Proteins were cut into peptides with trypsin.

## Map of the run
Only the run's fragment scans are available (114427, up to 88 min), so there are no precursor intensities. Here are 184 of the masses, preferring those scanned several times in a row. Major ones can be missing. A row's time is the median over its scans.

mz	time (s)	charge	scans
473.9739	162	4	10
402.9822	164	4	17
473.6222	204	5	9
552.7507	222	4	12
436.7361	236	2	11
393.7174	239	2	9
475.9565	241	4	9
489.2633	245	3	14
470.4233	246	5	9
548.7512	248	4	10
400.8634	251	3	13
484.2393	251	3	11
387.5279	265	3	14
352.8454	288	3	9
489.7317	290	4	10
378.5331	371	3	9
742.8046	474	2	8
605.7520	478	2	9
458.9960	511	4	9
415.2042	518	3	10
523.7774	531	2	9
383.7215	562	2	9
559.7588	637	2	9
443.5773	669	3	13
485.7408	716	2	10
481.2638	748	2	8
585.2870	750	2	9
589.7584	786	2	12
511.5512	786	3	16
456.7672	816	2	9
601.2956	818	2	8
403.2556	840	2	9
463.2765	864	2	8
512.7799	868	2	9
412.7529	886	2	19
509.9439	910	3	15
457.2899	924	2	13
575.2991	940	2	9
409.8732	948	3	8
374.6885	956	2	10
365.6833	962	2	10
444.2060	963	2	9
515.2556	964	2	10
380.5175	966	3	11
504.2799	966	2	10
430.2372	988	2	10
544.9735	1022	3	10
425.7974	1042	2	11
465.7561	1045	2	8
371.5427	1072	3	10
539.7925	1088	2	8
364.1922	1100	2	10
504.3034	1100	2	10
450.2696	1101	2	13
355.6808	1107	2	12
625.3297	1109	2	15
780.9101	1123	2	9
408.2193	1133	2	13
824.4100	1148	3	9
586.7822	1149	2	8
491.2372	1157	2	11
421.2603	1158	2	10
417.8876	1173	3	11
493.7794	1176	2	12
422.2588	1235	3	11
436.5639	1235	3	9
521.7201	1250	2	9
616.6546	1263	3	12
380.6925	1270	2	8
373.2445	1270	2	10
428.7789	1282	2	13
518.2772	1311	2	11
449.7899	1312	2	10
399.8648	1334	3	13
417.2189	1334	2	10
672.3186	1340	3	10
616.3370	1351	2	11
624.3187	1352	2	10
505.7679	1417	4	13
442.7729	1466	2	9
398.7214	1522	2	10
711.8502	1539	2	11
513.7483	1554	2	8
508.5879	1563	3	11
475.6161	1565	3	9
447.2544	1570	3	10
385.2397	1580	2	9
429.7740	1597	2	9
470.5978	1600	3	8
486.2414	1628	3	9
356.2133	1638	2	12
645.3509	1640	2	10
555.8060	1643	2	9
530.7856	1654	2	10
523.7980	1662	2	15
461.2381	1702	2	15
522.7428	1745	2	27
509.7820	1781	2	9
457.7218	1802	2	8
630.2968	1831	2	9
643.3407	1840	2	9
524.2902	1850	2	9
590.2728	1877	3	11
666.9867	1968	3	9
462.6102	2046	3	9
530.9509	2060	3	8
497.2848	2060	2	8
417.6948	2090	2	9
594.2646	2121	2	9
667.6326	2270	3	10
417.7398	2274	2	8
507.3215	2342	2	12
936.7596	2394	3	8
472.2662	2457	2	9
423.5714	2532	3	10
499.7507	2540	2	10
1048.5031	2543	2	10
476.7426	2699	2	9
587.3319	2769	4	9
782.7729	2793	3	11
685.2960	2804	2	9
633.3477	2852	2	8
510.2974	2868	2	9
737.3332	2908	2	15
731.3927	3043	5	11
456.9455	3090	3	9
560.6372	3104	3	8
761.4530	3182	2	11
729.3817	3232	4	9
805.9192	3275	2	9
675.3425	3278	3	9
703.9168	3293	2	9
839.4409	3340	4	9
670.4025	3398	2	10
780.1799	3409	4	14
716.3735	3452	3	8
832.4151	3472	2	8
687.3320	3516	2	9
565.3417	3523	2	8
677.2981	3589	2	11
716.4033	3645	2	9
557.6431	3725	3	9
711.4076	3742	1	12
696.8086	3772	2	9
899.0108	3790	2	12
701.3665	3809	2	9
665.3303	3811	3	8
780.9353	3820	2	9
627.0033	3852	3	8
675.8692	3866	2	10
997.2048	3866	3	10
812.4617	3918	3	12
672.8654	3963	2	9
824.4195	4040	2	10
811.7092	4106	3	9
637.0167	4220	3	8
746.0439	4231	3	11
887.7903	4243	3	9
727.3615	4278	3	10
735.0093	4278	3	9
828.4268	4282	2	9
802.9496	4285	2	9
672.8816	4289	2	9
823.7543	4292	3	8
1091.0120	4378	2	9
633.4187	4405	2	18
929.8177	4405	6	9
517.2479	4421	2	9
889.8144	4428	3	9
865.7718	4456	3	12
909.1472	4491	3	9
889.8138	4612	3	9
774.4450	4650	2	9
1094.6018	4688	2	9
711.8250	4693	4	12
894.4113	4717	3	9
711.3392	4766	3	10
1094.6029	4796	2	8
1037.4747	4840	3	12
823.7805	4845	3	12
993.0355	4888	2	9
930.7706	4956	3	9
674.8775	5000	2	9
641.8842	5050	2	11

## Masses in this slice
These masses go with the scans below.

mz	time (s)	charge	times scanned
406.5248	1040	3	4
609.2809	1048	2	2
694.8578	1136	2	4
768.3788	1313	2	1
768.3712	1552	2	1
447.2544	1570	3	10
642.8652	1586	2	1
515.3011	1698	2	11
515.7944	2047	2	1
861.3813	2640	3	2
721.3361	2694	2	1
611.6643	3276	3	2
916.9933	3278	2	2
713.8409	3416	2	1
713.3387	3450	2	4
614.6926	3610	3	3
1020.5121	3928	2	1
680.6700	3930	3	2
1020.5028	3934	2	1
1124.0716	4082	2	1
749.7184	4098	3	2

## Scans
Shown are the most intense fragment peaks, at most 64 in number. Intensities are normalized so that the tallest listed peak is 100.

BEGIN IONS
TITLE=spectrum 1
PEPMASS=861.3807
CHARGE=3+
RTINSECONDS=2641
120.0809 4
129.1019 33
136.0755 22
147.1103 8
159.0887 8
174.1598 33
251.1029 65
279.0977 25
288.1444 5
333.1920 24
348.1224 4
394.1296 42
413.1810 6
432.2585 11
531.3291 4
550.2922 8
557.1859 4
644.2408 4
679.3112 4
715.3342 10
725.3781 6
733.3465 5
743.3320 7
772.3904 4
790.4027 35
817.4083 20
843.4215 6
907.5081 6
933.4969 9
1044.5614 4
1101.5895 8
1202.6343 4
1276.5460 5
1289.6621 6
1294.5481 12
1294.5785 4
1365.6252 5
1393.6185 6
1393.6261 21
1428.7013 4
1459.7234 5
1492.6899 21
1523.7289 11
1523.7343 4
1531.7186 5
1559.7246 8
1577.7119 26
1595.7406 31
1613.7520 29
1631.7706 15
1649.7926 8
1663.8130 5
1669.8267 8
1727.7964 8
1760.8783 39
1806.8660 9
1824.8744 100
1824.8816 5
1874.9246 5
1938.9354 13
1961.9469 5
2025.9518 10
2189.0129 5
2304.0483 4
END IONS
Peak annotations: 147.1103 = y1+ | 333.1920 = y2+ | 432.2585 = y3+ | 531.3291 = y4+ | 907.5081 = y7+ | 1044.5614 = y8+ | 1101.5895 = y9+ | 1202.6343 = y10+ | 1289.6621 = y11+ | 1523.7289 = y13+ | 1824.8744 = y16+ | 1938.9354 = y17+ | 2025.9518 = y18+ | 2189.0129 = y19+ | 2304.0483 = y20+ | 279.0977 = b2+ | 394.1296 = b3+ | 557.1859 = b4+ | 129.1019 = y1-H2O+ | 1663.8130 = y15-CH4SO+ | 1760.8783 = y16-CH4SO+ | 1806.8660 = y16-H2O+ | 1874.9246 = y17-CH4SO+ | 1961.9469 = y18-CH4SO+ | 251.1029 = a2+ | 120.0809 = imm(F) | 136.0755 = imm(Y) | 159.0887 = imm(W)
Likeliest peptide: DYDYSNPGFSM[Oxidation]STGHFTQVVWK, probability 0.99

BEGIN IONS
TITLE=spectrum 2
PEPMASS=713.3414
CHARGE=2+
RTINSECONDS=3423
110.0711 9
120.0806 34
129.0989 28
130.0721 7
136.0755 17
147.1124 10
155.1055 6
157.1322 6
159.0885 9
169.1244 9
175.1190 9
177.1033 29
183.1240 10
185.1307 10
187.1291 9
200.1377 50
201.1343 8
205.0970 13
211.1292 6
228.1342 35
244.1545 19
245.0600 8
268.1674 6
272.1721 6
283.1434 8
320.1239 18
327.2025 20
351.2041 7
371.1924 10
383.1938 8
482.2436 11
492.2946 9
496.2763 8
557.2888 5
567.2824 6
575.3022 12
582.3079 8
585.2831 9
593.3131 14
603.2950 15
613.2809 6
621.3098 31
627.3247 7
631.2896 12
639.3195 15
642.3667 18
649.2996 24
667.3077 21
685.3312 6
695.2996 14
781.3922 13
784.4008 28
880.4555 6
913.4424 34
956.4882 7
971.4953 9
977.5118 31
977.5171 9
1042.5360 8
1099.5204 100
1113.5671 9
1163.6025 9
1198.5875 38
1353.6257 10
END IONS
Peak annotations: 147.1124 = y1+ | 351.2041 = y3+ | 482.2436 = y4+ | 781.3922 = y7+ | 880.4555 = y8+ | 977.5118 = y9+ | 205.0970 = b2+ | 320.1239 = b3+ | 177.1033 = a2+ | 120.0806 = imm(F)
Likeliest peptide: GFDEPVDAIMFGK, probability 0.99
Likely co-fragmented peptide: NLVWEYEAFVR/2 at m/z 713.36, with 175.1190 = y1+ | 228.1342 = b2+ | 327.2025 = b3+ | 492.2946 = y4+ | 784.4008 = y6+ | 913.4424 = y7+ | 1099.5204 = y8+ | 1198.5875 = y9+

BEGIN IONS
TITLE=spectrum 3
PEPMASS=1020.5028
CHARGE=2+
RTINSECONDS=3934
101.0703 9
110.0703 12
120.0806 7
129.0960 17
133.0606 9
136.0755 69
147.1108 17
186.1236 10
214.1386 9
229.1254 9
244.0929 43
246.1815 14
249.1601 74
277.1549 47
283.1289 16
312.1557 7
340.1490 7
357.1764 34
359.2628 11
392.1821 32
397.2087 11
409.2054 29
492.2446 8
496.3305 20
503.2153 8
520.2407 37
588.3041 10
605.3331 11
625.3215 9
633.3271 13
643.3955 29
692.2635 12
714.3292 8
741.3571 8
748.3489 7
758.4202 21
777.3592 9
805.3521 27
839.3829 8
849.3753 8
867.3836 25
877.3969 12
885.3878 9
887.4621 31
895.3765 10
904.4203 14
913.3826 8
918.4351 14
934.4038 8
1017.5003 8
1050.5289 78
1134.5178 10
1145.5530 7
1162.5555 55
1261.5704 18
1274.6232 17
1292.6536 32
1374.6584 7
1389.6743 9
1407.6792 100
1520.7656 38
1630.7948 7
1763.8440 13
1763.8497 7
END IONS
Peak annotations: 147.1108 = y1+ | 246.1815 = y2+ | 359.2628 = y3+ | 643.3955 = y5+ | 758.4202 = y6+ | 887.4621 = y7+ | 1050.5289 = y8+ | 1292.6536 = y10+ | 1407.6792 = y11+ | 1520.7656 = y12+ | 1763.8497 = y14+ | 277.1549 = b2+ | 392.1821 = b3+ | 520.2407 = b4+ | 633.3271 = b5+ | 748.3489 = b6+ | 877.3969 = b7+ | 1389.6743 = y11-H2O+ | 503.2153 = b4-NH3+ | 249.1601 = a2+ | 492.2446 = a4+ | 605.3331 = a5+ | 244.0929 = int. DQ | 357.1764 = int. LDQ | 101.0703 = imm(Q) | 110.0703 = imm(H) | 120.0806 = imm(F) | 136.0755 = imm(Y)
Likeliest peptide: YLDQIDELYEDFHIVK, probability 0.99

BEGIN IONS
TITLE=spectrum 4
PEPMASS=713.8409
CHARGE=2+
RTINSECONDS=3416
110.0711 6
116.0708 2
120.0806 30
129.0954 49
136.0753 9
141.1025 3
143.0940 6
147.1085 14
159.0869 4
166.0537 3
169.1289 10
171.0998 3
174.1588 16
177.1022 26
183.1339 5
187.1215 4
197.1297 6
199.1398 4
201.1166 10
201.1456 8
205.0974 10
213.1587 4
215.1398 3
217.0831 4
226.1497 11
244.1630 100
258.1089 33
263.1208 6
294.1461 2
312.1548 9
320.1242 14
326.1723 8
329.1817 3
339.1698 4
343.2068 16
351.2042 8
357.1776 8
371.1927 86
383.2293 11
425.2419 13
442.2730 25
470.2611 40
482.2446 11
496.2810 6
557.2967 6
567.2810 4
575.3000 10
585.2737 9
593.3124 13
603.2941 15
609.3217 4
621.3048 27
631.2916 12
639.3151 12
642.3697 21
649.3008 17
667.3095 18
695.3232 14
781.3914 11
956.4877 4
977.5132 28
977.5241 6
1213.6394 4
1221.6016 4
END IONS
Peak annotations: 351.2042 = y3+ | 482.2446 = y4+ | 781.3914 = y7+ | 977.5132 = y9+ | 205.0974 = b2+ | 320.1242 = b3+ | 177.1022 = a2+ | 120.0806 = imm(F)
Likeliest peptide: GFDEPVDAIMFGK via the M+1 peak, probability 0.80; else other, probability 0.20

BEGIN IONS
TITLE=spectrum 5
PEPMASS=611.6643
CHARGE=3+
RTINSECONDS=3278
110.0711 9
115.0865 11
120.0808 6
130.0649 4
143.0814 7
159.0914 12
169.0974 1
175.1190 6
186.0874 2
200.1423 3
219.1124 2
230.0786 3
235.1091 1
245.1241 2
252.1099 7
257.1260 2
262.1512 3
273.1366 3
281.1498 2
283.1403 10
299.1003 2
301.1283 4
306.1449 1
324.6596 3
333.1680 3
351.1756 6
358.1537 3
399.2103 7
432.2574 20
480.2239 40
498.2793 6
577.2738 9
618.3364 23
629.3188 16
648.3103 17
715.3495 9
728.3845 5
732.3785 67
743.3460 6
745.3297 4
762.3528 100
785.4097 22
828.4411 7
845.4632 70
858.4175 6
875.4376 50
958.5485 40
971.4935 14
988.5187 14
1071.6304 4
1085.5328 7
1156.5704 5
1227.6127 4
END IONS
Peak annotations: 175.1190 = y1+ | 262.1512 = y2+ | 432.2574 = y4+ | 618.3364 = y5+ | 732.3785 = y6+ | 845.4632 = y7+ | 958.5485 = y8+ | 1071.6304 = y9+ | 252.1099 = b2+ | 351.1756 = b3+ | 480.2239 = b4+ | 577.2738 = b5+ | 648.3103 = b6+ | 324.6596 = b6++ | 762.3528 = b7+ | 875.4376 = b8+ | 988.5187 = b9+ | 245.1241 = y2-NH3+ | 715.3495 = y6-NH3+ | 828.4411 = y7-NH3+ | 333.1680 = b3-H2O+ | 745.3297 = b7-NH3+ | 858.4175 = b8-NH3+ | 971.4935 = b9-NH3+ | 169.0974 = int. PA | 186.0874 = int. AN | 273.1366 = int. NW-CO | 283.1403 = int. PAN | 301.1283 = int. NW | 358.1537 = int. NWG | 110.0711 = imm(H) | 159.0914 = imm(W)
Likeliest peptide: HNVEPANILINWGLSR, probability 0.99
Likely co-fragmented peptide: AANDSFAANWGVMVSHR/3 at m/z 611.62, with 143.0814 = b2+ | 257.1260 = b3+ | 399.2103 = y3+ | 498.2793 = y4+ | 629.3188 = y5+ | 728.3845 = y6+ | 785.4097 = y7+ | 1085.5328 = y9+ | 1156.5704 = y10+ | 1227.6127 = y11+

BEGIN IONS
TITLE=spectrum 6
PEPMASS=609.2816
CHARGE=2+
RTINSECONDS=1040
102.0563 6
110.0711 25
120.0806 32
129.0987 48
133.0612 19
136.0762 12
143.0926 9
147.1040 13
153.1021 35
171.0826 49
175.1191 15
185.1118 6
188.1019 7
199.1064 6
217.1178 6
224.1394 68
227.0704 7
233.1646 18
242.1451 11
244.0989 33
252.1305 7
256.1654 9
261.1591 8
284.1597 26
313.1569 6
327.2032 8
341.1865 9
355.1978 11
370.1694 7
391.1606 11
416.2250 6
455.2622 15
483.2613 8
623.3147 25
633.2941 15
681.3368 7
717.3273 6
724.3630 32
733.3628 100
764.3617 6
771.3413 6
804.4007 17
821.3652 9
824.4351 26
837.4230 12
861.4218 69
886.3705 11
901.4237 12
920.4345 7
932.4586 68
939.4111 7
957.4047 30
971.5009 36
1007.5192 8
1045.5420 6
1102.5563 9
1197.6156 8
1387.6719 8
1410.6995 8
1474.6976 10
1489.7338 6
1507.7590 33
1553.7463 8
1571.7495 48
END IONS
Peak annotations: 771.3413 = y6+ | 886.3705 = y7+ | 957.4047 = y8+ | 261.1591 = b2+ | 233.1646 = a2+ | 102.0563 = imm(E) | 110.0711 = imm(H) | 120.0806 = imm(F)
Likeliest peptide: IFADEWDHGK, probability 0.90

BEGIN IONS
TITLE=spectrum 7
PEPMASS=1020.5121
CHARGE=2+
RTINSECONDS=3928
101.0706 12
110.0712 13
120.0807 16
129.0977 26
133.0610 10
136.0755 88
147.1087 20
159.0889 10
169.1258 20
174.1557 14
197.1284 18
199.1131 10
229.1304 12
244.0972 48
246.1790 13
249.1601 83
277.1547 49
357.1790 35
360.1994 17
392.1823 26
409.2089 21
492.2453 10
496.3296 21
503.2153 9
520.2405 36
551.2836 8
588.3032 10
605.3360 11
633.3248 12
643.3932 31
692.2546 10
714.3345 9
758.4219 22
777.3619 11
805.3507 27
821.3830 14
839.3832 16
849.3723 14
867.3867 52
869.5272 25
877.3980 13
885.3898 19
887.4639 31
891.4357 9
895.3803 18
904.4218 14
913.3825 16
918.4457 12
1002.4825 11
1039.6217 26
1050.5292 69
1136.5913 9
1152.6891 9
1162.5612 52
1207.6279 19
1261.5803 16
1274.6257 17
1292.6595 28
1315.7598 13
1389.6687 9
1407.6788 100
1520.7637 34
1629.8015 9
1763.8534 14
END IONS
Same precursor as scan 3 and at about the same time. Recurring here: scan 3's y5+, y6+, y7+, y8+, y10+, y11+, y12+ and y14+.
Peak annotations: 246.1790 = y2+ | 496.3296 = y4+ | 643.3932 = y5+ | 758.4219 = y6+ | 887.4639 = y7+ | 1050.5292 = y8+ | 1292.6595 = y10+ | 1407.6788 = y11+ | 1520.7637 = y12+ | 1763.8534 = y14+ | 277.1547 = b2+ | 392.1823 = b3+ | 520.2405 = b4+ | 633.3248 = b5+ | 877.3980 = b7+ | 1389.6687 = y11-H2O+ | 503.2153 = b4-NH3+ | 249.1601 = a2+ | 492.2453 = a4+ | 357.1790 = int. LDQ | 101.0706 = imm(Q) | 110.0712 = imm(H) | 120.0807 = imm(F) | 136.0755 = imm(Y)
Likeliest peptide: YLDQIDELYEDFHIVK, probability 0.90

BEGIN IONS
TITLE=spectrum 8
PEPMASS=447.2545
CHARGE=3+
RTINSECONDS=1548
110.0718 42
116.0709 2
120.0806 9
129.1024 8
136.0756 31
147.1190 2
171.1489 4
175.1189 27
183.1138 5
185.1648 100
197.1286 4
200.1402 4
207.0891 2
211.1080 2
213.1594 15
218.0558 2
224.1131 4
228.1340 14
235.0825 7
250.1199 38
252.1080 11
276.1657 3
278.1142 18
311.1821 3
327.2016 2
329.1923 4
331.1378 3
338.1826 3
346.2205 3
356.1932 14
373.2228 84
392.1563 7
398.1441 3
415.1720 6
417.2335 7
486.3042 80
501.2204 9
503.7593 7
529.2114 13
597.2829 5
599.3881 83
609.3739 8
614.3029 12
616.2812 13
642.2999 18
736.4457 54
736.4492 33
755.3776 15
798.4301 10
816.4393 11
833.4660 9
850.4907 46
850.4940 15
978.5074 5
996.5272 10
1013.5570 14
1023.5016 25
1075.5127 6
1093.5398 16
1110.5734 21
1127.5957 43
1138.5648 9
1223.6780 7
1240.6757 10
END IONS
Peak annotations: 175.1189 = y1+ | 276.1657 = y2+ | 373.2228 = y3+ | 486.3042 = y4+ | 599.3881 = y5+ | 736.4457 = y6+ | 850.4907 = y7+ | 1013.5570 = y8+ | 1127.5957 = y9+ | 1240.6757 = y10+ | 213.1594 = b2+ | 327.2016 = b3+ | 356.1932 = y3-NH3+ | 833.4660 = y7-NH3+ | 417.2335 = y7-NH3++ | 996.5272 = y8-NH3+ | 1110.5734 = y9-NH3+ | 185.1648 = a2+ | 200.1402 = int. IN-CO | 224.1131 = int. NH-CO | 228.1340 = int. IN | 250.1199 = int. NY-CO | 252.1080 = int. NH | 278.1142 = int. NY | 392.1563 = int. NYN | 415.1720 = int. YNH | 529.2114 = int. NYNH | 110.0718 = imm(H) | 136.0756 = imm(Y)
Likeliest peptide: VINYNHLLPTR, probability 0.99

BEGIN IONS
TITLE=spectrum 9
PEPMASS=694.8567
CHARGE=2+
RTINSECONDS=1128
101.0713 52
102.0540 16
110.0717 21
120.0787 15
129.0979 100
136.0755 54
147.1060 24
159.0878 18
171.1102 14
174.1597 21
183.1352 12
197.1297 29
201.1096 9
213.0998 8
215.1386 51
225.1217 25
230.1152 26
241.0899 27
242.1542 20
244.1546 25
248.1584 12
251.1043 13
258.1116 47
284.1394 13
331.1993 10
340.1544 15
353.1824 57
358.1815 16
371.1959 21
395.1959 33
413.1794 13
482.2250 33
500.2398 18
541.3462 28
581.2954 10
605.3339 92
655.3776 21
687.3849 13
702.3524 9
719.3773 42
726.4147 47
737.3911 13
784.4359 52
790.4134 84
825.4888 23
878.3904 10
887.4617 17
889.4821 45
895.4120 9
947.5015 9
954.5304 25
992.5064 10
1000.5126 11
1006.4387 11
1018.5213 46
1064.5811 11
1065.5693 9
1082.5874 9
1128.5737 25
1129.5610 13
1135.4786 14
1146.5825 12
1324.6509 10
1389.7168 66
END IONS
Peak annotations: 248.1584 = y2+ | 395.1959 = y3+ | 605.3339 = y5+ | 719.3773 = y6+ | 790.4134 = y7+ | 889.4821 = y8+ | 1018.5213 = y9+ | 1146.5825 = y10+ | 371.1959 = b3+ | 500.2398 = b4+ | 331.1993 = y3-CH4SO+ | 655.3776 = y6-CH4SO+ | 702.3524 = y6-NH3+ | 726.4147 = y7-CH4SO+ | 825.4888 = y8-CH4SO+ | 954.5304 = y9-CH4SO+ | 1000.5126 = y9-H2O+ | 1082.5874 = y10-CH4SO+ | 1128.5737 = y10-H2O+ | 1129.5610 = y10-NH3+ | 225.1217 = b2-H2O+ | 353.1824 = b3-H2O+ | 482.2250 = b4-H2O+ | 581.2954 = b5-H2O+ | 102.0540 = a1+ | 215.1386 = a2+ | 358.1815 = int. PIM[Oxidation] | 101.0713 = imm(Q)
Likeliest peptide: ELQEVANPIM[Oxidation]TK, probability 0.99

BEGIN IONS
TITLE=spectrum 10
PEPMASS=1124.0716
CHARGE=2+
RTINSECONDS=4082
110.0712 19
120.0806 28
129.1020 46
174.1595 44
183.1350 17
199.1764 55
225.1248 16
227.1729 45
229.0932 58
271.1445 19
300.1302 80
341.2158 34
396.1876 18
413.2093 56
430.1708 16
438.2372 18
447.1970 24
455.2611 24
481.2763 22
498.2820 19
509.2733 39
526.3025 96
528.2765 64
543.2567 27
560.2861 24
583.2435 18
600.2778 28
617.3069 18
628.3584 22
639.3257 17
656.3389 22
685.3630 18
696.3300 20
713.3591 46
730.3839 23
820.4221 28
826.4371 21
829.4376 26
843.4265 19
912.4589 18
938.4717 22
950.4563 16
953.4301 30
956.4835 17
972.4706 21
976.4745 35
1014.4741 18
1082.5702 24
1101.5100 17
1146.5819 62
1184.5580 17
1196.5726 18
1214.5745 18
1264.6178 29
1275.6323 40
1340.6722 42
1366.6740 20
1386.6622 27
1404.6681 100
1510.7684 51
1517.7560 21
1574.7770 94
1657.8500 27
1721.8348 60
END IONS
Peak annotations: 528.2765 = y5+ | 829.4376 = y8+ | 976.4745 = y9+ | 1146.5819 = y11+ | 1275.6323 = y12+ | 1404.6681 = y13+ | 1517.7560 = y14+ | 1574.7770 = y15+ | 1721.8348 = y16+ | 227.1729 = b2+ | 341.2158 = b3+ | 455.2611 = b4+ | 526.3025 = b5+ | 730.3839 = b7+ | 972.4706 = b18++ | 1340.6722 = y13-CH4SO+ | 1386.6622 = y13-H2O+ | 1510.7684 = y15-CH4SO+ | 1657.8500 = y16-CH4SO+ | 438.2372 = b4-NH3+ | 509.2733 = b5-NH3+ | 656.3389 = b6-NH3+ | 713.3591 = b7-NH3+ | 826.4371 = b8-NH3+ | 229.0932 = int. NN | 300.1302 = int. NNA | 447.1970 = int. NNAF | 110.0712 = imm(H) | 120.0806 = imm(F)
Likeliest peptide: IINNAFGIEEGLM[Oxidation]TTVHSITA, probability 0.99

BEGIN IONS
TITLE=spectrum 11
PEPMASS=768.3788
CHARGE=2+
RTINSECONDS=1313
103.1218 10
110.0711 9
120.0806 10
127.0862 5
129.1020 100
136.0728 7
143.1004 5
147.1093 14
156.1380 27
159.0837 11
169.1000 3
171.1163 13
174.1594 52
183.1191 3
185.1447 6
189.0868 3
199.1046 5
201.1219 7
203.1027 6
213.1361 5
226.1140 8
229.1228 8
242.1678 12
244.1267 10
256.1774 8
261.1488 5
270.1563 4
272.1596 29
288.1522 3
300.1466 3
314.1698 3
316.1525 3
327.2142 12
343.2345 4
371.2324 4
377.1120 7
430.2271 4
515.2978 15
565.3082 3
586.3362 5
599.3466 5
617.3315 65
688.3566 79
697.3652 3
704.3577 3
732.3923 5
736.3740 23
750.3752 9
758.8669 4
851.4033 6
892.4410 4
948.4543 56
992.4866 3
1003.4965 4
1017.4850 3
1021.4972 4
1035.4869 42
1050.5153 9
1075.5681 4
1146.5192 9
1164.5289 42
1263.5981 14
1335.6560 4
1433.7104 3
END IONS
Peak annotations: 565.3082 = y5+ | 736.3740 = y7+ | 851.4033 = y8+ | 948.4543 = y9+ | 1035.4869 = y10+ | 1164.5289 = y11+ | 1263.5981 = y12+ | 1433.7104 = y14+ | 272.1596 = b3+ | 371.2324 = b4+ | 1017.4850 = y10-H2O+ | 1146.5192 = y11-H2O+ | 343.2345 = a4+ | 758.8669 = p-H2O++ | 316.1525 = int. VES
Likeliest peptide: TGLVESPDGNGGLYR via the M+1 peak, probability 0.99

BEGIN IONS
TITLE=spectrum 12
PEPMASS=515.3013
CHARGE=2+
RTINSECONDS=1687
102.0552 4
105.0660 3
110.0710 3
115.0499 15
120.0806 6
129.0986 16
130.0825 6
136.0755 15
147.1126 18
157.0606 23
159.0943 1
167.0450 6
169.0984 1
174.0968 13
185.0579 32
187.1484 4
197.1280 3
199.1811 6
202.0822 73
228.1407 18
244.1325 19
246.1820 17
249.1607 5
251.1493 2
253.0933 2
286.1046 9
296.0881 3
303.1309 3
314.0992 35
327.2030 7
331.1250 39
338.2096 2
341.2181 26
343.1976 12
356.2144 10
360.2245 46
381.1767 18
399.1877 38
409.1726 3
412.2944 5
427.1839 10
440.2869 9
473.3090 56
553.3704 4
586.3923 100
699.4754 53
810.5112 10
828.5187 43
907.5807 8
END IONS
Peak annotations: 147.1126 = y1+ | 246.1820 = y2+ | 360.2245 = y3+ | 473.3090 = y4+ | 586.3923 = y5+ | 699.4754 = y6+ | 828.5187 = y7+ | 202.0822 = b2+ | 331.1250 = b3+ | 343.1976 = y3-NH3+ | 810.5112 = y7-H2O+ | 185.0579 = b2-NH3+ | 314.0992 = b3-NH3+ | 427.1839 = b4-NH3+ | 303.1309 = a3+ | 327.2030 = int. INV | 341.2181 = int. LIN | 440.2869 = int. LINV | 102.0552 = imm(E)
Likeliest peptide: SNELLINVK, probability 0.99

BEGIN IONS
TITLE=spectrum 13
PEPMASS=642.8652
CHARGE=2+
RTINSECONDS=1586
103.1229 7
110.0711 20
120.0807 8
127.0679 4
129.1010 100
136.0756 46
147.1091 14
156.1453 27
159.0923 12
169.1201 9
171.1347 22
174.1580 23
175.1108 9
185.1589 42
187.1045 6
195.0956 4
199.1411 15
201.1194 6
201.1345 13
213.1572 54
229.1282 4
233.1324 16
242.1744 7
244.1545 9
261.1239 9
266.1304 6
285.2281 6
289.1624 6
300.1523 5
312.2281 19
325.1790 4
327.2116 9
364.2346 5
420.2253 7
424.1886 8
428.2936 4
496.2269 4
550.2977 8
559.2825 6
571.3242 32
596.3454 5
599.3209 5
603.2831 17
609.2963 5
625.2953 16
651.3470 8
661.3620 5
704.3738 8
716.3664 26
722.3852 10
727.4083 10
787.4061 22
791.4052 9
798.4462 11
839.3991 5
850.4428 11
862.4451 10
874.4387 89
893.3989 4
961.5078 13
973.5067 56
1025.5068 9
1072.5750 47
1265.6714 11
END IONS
Peak annotations: 289.1624 = y2+ | 603.2831 = y5+ | 716.3664 = y6+ | 787.4061 = y7+ | 874.4387 = y8+ | 973.5067 = y9+ | 1072.5750 = y10+ | 213.1572 = b2+ | 312.2281 = b3+
Likeliest peptide: LVVVSAINAENR, probability 0.99

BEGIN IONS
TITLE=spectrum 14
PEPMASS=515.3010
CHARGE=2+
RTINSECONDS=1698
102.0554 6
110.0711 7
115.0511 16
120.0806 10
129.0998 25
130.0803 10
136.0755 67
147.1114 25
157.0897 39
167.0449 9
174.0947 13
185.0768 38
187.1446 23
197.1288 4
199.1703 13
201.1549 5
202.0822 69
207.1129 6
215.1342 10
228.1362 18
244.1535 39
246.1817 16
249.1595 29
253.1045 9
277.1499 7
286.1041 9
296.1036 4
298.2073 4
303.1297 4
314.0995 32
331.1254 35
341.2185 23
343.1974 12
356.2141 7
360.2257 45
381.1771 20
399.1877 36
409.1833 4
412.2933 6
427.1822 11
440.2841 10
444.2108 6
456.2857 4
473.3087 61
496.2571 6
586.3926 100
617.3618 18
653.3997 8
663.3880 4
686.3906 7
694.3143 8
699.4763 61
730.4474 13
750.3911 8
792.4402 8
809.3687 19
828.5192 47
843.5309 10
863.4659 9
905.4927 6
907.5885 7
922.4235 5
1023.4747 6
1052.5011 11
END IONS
The same precursor as scan 12 and at about the same time. The peaks in common include scan 12's b3+, y1+, y2+, y3+, y4+, y5+, y6+ and y7+.
Peak annotations: 147.1114 = y1+ | 246.1817 = y2+ | 360.2257 = y3+ | 473.3087 = y4+ | 586.3926 = y5+ | 699.4763 = y6+ | 828.5192 = y7+ | 202.0822 = b2+ | 331.1254 = b3+ | 444.2108 = b4+ | 343.1974 = y3-NH3+ | 456.2857 = y4-NH3+ | 314.0995 = b3-NH3+ | 427.1822 = b4-NH3+ | 303.1297 = a3+ | 228.1362 = int. IN | 341.2185 = int. LIN | 440.2841 = int. LINV | 102.0554 = imm(E)
Likeliest peptide: SNELLINVK, probability 0.99

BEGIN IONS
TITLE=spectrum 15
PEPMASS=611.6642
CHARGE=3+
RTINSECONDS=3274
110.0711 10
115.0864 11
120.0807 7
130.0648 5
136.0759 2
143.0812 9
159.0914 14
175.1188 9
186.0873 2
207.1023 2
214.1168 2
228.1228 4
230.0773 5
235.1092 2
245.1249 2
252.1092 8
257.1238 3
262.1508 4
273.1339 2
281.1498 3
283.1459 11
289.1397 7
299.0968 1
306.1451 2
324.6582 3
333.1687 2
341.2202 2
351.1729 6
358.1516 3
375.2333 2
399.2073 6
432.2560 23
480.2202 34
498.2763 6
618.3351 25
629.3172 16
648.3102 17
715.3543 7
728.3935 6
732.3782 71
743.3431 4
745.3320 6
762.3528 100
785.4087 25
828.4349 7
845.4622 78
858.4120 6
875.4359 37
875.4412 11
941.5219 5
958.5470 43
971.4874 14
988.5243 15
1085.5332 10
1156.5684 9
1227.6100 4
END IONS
Same precursor as scan 5 and at about the same time. Shared peaks include that scan's b9+, y1+, y2+, y4+, y5+, y6+, y7+ and y8+.
Peak annotations: 175.1188 = y1+ | 262.1508 = y2+ | 375.2333 = y3+ | 432.2560 = y4+ | 618.3351 = y5+ | 732.3782 = y6+ | 845.4622 = y7+ | 958.5470 = y8+ | 252.1092 = b2+ | 351.1729 = b3+ | 480.2202 = b4+ | 289.1397 = b5++ | 648.3102 = b6+ | 324.6582 = b6++ | 762.3528 = b7+ | 875.4359 = b8+ | 988.5243 = b9+ | 245.1249 = y2-NH3+ | 715.3543 = y6-NH3+ | 828.4349 = y7-NH3+ | 941.5219 = y8-NH3+ | 333.1687 = b3-H2O+ | 745.3320 = b7-NH3+ | 858.4120 = b8-NH3+ | 971.4874 = b9-NH3+ | 186.0873 = int. AN | 214.1168 = int. NV | 341.2202 = int. NIL | 358.1516 = int. NWG | 110.0711 = imm(H) | 159.0914 = imm(W)
Likeliest peptide: HNVEPANILINWGLSR, probability 0.99
Likely co-fragmented peptide: AANDSFAANWGVMVSHR/3 at m/z 611.62, with 143.0812 = b2+ | 257.1238 = b3+ | 399.2073 = y3+ | 498.2763 = y4+ | 629.3172 = y5+ | 785.4087 = y7+ | 1085.5332 = y9+ | 1156.5684 = y10+ | 1227.6100 = y11+

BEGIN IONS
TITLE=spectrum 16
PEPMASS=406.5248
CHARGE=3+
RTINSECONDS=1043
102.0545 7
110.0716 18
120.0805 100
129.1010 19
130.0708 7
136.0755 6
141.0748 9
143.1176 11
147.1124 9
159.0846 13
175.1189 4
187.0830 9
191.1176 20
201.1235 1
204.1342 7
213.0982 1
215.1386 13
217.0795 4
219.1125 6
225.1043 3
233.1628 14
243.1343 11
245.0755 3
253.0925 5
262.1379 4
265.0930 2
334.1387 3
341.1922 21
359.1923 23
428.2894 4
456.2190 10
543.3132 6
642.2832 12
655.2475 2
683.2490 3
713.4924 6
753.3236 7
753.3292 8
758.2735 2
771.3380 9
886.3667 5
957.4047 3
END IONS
Same neutral mass as scan 6, at another charge and at about the same time. The peaks in common include that scan's y6+, y7+ and y8+.
Peak annotations: 147.1124 = y1+ | 204.1342 = y2+ | 341.1922 = y3+ | 456.2190 = y4+ | 771.3380 = y6+ | 886.3667 = y7+ | 957.4047 = y8+ | 129.1010 = y1-H2O+ | 753.3292 = y6-H2O+ | 233.1628 = a2+ | 191.1176 = int. FA-CO | 217.0795 = int. DE-CO | 219.1125 = int. FA | 245.0755 = int. DE | 253.0925 = int. DH | 334.1387 = int. FAD | 102.0545 = imm(E) | 110.0716 = imm(H) | 120.0805 = imm(F)
Likeliest peptide: IFADEWDHGK, probability 0.99

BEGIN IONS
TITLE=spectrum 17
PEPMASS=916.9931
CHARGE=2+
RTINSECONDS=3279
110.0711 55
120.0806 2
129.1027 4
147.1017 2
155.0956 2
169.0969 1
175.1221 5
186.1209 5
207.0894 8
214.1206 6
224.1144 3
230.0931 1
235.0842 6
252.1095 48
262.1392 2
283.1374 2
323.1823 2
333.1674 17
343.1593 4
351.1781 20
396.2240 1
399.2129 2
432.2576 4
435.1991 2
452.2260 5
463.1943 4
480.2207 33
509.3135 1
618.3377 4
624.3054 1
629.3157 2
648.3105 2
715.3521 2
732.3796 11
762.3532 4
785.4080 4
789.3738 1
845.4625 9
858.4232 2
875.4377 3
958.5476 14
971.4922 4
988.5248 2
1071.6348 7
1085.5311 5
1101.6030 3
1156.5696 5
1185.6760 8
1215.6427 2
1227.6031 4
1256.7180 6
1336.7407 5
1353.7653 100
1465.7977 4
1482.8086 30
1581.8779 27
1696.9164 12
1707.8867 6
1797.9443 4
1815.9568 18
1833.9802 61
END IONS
The same neutral mass as scan 5, at another charge and at about the same time. The peaks in common include scan 5's b9+, y1+, y4+, y5+, y6+, y7+, y8+ and y9+.
Peak annotations: 175.1221 = y1+ | 432.2576 = y4+ | 618.3377 = y5+ | 732.3796 = y6+ | 845.4625 = y7+ | 958.5476 = y8+ | 1071.6348 = y9+ | 1185.6760 = y10+ | 1256.7180 = y11+ | 1353.7653 = y12+ | 1482.8086 = y13+ | 1581.8779 = y14+ | 252.1095 = b2+ | 351.1781 = b3+ | 480.2207 = b4+ | 648.3105 = b6+ | 762.3532 = b7+ | 875.4377 = b8+ | 988.5248 = b9+ | 1101.6030 = b10+ | 1215.6427 = b11+ | 715.3521 = y6-NH3+ | 1336.7407 = y12-NH3+ | 235.0842 = b2-NH3+ | 333.1674 = b3-H2O+ | 463.1943 = b4-NH3+ | 971.4922 = b9-NH3+ | 224.1144 = a2+ | 323.1823 = a3+ | 452.2260 = a4+ | 169.0969 = int. PA | 214.1206 = int. NV | 343.1593 = int. NVE | 396.2240 = int. PANI | 110.0711 = imm(H)
Likeliest peptide: HNVEPANILINWGLSR, probability 0.99

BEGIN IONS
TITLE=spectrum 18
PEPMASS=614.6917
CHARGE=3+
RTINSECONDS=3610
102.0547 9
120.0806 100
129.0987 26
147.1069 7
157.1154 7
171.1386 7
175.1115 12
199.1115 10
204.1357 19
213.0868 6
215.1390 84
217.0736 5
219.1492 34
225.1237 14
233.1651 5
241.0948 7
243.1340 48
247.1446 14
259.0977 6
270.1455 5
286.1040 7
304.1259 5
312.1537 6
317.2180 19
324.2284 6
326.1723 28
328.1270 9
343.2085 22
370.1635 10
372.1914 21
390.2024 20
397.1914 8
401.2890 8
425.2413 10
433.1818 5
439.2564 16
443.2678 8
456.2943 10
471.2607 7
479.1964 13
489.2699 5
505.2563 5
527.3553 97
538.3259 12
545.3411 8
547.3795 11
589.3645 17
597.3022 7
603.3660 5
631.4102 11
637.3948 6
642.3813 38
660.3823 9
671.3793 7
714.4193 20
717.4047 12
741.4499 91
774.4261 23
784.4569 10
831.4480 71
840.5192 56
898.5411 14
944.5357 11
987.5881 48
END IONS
Peak annotations: 343.2085 = y3+ | 456.2943 = y4+ | 603.3660 = y5+ | 660.3823 = y6+ | 717.4047 = y7+ | 774.4261 = y8+ | 831.4480 = y9+ | 944.5357 = y10+ | 714.4193 = b6+ | 898.5411 = b8+ | 326.1723 = int. PDI | 439.2564 = int. PDII | 120.0806 = imm(F)
Likeliest peptide: FKPDIIIAIGGGGFIPAR, probability 0.65; else FKPDLIIAIGGGGFIPAR, probability 0.30

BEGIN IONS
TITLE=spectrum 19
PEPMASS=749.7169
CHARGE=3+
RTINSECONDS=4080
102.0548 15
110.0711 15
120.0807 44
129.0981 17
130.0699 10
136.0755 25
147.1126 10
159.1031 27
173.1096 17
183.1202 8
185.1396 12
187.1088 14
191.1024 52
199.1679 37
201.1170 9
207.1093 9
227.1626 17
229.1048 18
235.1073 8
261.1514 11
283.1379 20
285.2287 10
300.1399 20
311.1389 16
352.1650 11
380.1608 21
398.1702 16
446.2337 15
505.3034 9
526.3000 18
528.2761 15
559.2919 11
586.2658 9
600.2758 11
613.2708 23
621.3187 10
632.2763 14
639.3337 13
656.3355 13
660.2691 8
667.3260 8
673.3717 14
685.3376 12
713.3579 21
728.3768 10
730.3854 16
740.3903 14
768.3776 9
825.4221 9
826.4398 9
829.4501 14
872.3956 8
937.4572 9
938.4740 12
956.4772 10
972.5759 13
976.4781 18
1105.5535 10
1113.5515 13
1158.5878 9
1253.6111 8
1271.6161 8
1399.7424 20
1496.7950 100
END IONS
Same neutral mass as scan 10, at another charge and at about the same time. The peaks in common include scan 10's b5+, b7+, y5+, y8+ and y9+.
Peak annotations: 191.1024 = y2+ | 528.2761 = y5+ | 829.4501 = y8+ | 976.4781 = y9+ | 526.3000 = b5+ | 673.3717 = b6+ | 730.3854 = b7+ | 1158.5878 = b11+ | 656.3355 = b6-NH3+ | 713.3579 = b7-NH3+ | 826.4398 = b8-NH3+ | 102.0548 = imm(E) | 110.0711 = imm(H) | 120.0807 = imm(F)
Likeliest peptide: IINNAFGIEEGLM[Oxidation]TTVHSITA, probability 0.90

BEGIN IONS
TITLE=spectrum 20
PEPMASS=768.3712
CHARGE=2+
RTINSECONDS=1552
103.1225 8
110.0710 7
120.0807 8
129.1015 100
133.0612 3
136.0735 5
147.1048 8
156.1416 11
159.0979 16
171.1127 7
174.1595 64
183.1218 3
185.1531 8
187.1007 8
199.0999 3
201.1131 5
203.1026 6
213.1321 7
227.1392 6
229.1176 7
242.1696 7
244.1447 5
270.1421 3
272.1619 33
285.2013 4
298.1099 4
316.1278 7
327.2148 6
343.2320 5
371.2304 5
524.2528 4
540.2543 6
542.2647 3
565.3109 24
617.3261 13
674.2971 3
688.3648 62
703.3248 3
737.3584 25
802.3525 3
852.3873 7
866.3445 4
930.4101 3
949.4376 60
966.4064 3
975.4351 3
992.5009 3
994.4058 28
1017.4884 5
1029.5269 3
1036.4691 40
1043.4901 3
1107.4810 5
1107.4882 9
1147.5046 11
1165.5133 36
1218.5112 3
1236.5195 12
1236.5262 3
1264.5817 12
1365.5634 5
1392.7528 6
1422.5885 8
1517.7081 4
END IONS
Peak annotations: 565.3109 = y5+ | 737.3584 = y7+ | 852.3873 = y8+ | 949.4376 = y9+ | 1036.4691 = y10+ | 1165.5133 = y11+ | 1264.5817 = y12+ | 272.1619 = b3+ | 371.2304 = b4+ | 1147.5046 = y11-H2O+ | 343.2320 = a4+ | 136.0735 = imm(Y)
Likeliest peptide: TGLVESPDGN[Deamidated]GGLYR, probability 0.98

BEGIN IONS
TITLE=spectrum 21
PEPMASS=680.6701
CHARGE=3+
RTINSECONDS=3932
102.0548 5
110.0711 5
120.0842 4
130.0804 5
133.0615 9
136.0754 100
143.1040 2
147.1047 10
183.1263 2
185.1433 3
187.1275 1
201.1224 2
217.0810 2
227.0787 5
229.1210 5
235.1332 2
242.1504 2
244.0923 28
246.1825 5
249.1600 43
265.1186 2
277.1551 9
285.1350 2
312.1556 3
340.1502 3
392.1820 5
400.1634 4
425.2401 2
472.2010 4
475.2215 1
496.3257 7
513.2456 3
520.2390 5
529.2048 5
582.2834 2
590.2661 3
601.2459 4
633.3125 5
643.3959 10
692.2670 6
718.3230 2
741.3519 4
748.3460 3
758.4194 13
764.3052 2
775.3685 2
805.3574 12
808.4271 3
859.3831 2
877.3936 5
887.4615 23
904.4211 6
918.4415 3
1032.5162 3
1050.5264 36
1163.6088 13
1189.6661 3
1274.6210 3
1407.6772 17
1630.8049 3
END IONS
The same neutral mass as scan 3, at another charge and at about the same time. The peaks in common include scan 3's b6+, b7+, y2+, y5+, y6+, y7+, y8+ and y11+.
Peak annotations: 246.1825 = y2+ | 496.3257 = y4+ | 643.3959 = y5+ | 758.4194 = y6+ | 887.4615 = y7+ | 1050.5264 = y8+ | 1163.6088 = y9+ | 1407.6772 = y11+ | 277.1551 = b2+ | 392.1820 = b3+ | 520.2390 = b4+ | 748.3460 = b6+ | 877.3936 = b7+ | 1032.5162 = y8-H2O+ | 1630.8049 = y13-H2O+ | 859.3831 = b7-H2O+ | 249.1600 = a2+ | 242.1504 = int. QI | 244.0923 = int. DQ | 285.1350 = int. FH | 400.1634 = int. DFH | 472.2010 = int. DQID | 513.2456 = int. DFHI | 529.2048 = int. EDFH | 102.0548 = imm(E) | 110.0711 = imm(H) | 136.0754 = imm(Y)
Likeliest peptide: YLDQIDELYEDFHIVK, probability 0.99

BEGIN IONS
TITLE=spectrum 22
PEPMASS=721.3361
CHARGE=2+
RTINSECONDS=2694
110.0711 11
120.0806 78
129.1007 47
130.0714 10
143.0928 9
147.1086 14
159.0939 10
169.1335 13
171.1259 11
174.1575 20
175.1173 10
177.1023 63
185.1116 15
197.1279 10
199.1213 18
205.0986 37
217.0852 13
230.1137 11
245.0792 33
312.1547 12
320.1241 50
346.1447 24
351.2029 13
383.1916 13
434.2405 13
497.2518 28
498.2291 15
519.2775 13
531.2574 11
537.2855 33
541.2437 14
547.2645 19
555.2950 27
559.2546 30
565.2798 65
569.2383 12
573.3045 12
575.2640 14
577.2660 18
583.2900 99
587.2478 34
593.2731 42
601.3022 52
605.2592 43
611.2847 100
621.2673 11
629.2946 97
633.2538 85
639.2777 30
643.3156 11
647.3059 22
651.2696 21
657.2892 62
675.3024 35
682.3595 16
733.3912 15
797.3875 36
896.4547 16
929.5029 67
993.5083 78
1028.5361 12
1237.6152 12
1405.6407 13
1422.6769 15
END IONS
Against scan 2, this peptide measures about 15.99 Da heavier. Shared peaks include that scan's b2+, b3+ and y3+. Shifted by that mass: that scan's y7+ to 797.3875, y8+ to 896.4547, y9+ to 993.5083.
Peak annotations: 351.2029 = y3+ | 682.3595 = y6+ | 797.3875 = y7+ | 896.4547 = y8+ | 993.5083 = y9+ | 205.0986 = b2+ | 320.1241 = b3+ | 129.1007 = y1-H2O+ | 434.2405 = y4-CH4SO+ | 733.3912 = y7-CH4SO+ | 929.5029 = y9-CH4SO+ | 177.1023 = a2+ | 312.1547 = int. PVD | 383.1916 = int. PVDA | 643.3156 = int. PVDAIM[Oxidation] | 120.0806 = imm(F)
Likeliest peptide: GFDEPVDAIM[Oxidation]FGK, probability 0.99

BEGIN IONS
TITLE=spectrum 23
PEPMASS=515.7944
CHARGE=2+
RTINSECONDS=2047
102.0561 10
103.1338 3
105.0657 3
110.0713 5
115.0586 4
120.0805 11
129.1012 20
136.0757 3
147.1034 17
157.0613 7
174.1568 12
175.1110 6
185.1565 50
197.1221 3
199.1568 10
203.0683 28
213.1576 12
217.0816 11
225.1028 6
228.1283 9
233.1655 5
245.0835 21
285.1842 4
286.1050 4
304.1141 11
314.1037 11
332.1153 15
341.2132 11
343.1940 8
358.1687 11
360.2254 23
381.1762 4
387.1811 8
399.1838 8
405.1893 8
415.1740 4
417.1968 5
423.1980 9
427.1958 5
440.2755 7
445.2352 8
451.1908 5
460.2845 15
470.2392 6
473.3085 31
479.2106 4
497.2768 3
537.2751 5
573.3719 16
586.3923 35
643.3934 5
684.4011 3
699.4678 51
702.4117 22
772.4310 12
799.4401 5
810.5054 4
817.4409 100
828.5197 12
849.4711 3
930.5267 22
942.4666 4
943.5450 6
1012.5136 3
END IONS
Relative to scan 12, this peptide measures about 0.99 Da heavier. Recurring here: scan 12's y3+, y4+, y5+, y6+ and y7+. Moved by the same mass: that scan's b2+ to 203.0683.
Peak annotations: 360.2254 = y3+ | 473.3085 = y4+ | 586.3923 = y5+ | 699.4678 = y6+ | 828.5197 = y7+ | 943.5450 = y8+ | 203.0683 = b2+ | 129.1012 = y1-H2O+ | 343.1940 = y3-NH3+ | 285.1842 = y5-NH3++ | 810.5054 = y7-H2O+ | 314.1037 = b3-H2O+ | 304.1141 = a3+ | 102.0561 = imm(E)
Likeliest peptide: SN[Deamidated]ELLINVK, probability 0.99

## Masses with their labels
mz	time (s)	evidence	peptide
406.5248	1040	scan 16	IFADEWDHGK
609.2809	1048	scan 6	IFADEWDHGK
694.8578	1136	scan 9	ELQEVANPIM[Oxidation]TK
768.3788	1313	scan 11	TGLVESPDGNGGLYR via the M+1 peak
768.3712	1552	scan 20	TGLVESPDGN[Deamidated]GGLYR
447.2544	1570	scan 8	VINYNHLLPTR
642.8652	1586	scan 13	LVVVSAINAENR
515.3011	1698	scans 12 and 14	SNELLINVK
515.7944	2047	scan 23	SN[Deamidated]ELLINVK
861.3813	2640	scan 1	DYDYSNPGFSM[Oxidation]STGHFTQVVWK
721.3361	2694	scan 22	GFDEPVDAIM[Oxidation]FGK
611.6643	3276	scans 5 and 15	HNVEPANILINWGLSR
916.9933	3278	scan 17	HNVEPANILINWGLSR
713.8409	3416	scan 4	GFDEPVDAIMFGK via the M+1 peak (uncertain)
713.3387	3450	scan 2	GFDEPVDAIMFGK
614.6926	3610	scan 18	FKPDIIIAIGGGGFIPAR (I or L uncertain)
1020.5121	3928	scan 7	YLDQIDELYEDFHIVK
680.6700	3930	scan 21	YLDQIDELYEDFHIVK
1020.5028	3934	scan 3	YLDQIDELYEDFHIVK
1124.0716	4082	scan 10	IINNAFGIEEGLM[Oxidation]TTVHSITA
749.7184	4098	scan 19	IINNAFGIEEGLM[Oxidation]TTVHSITA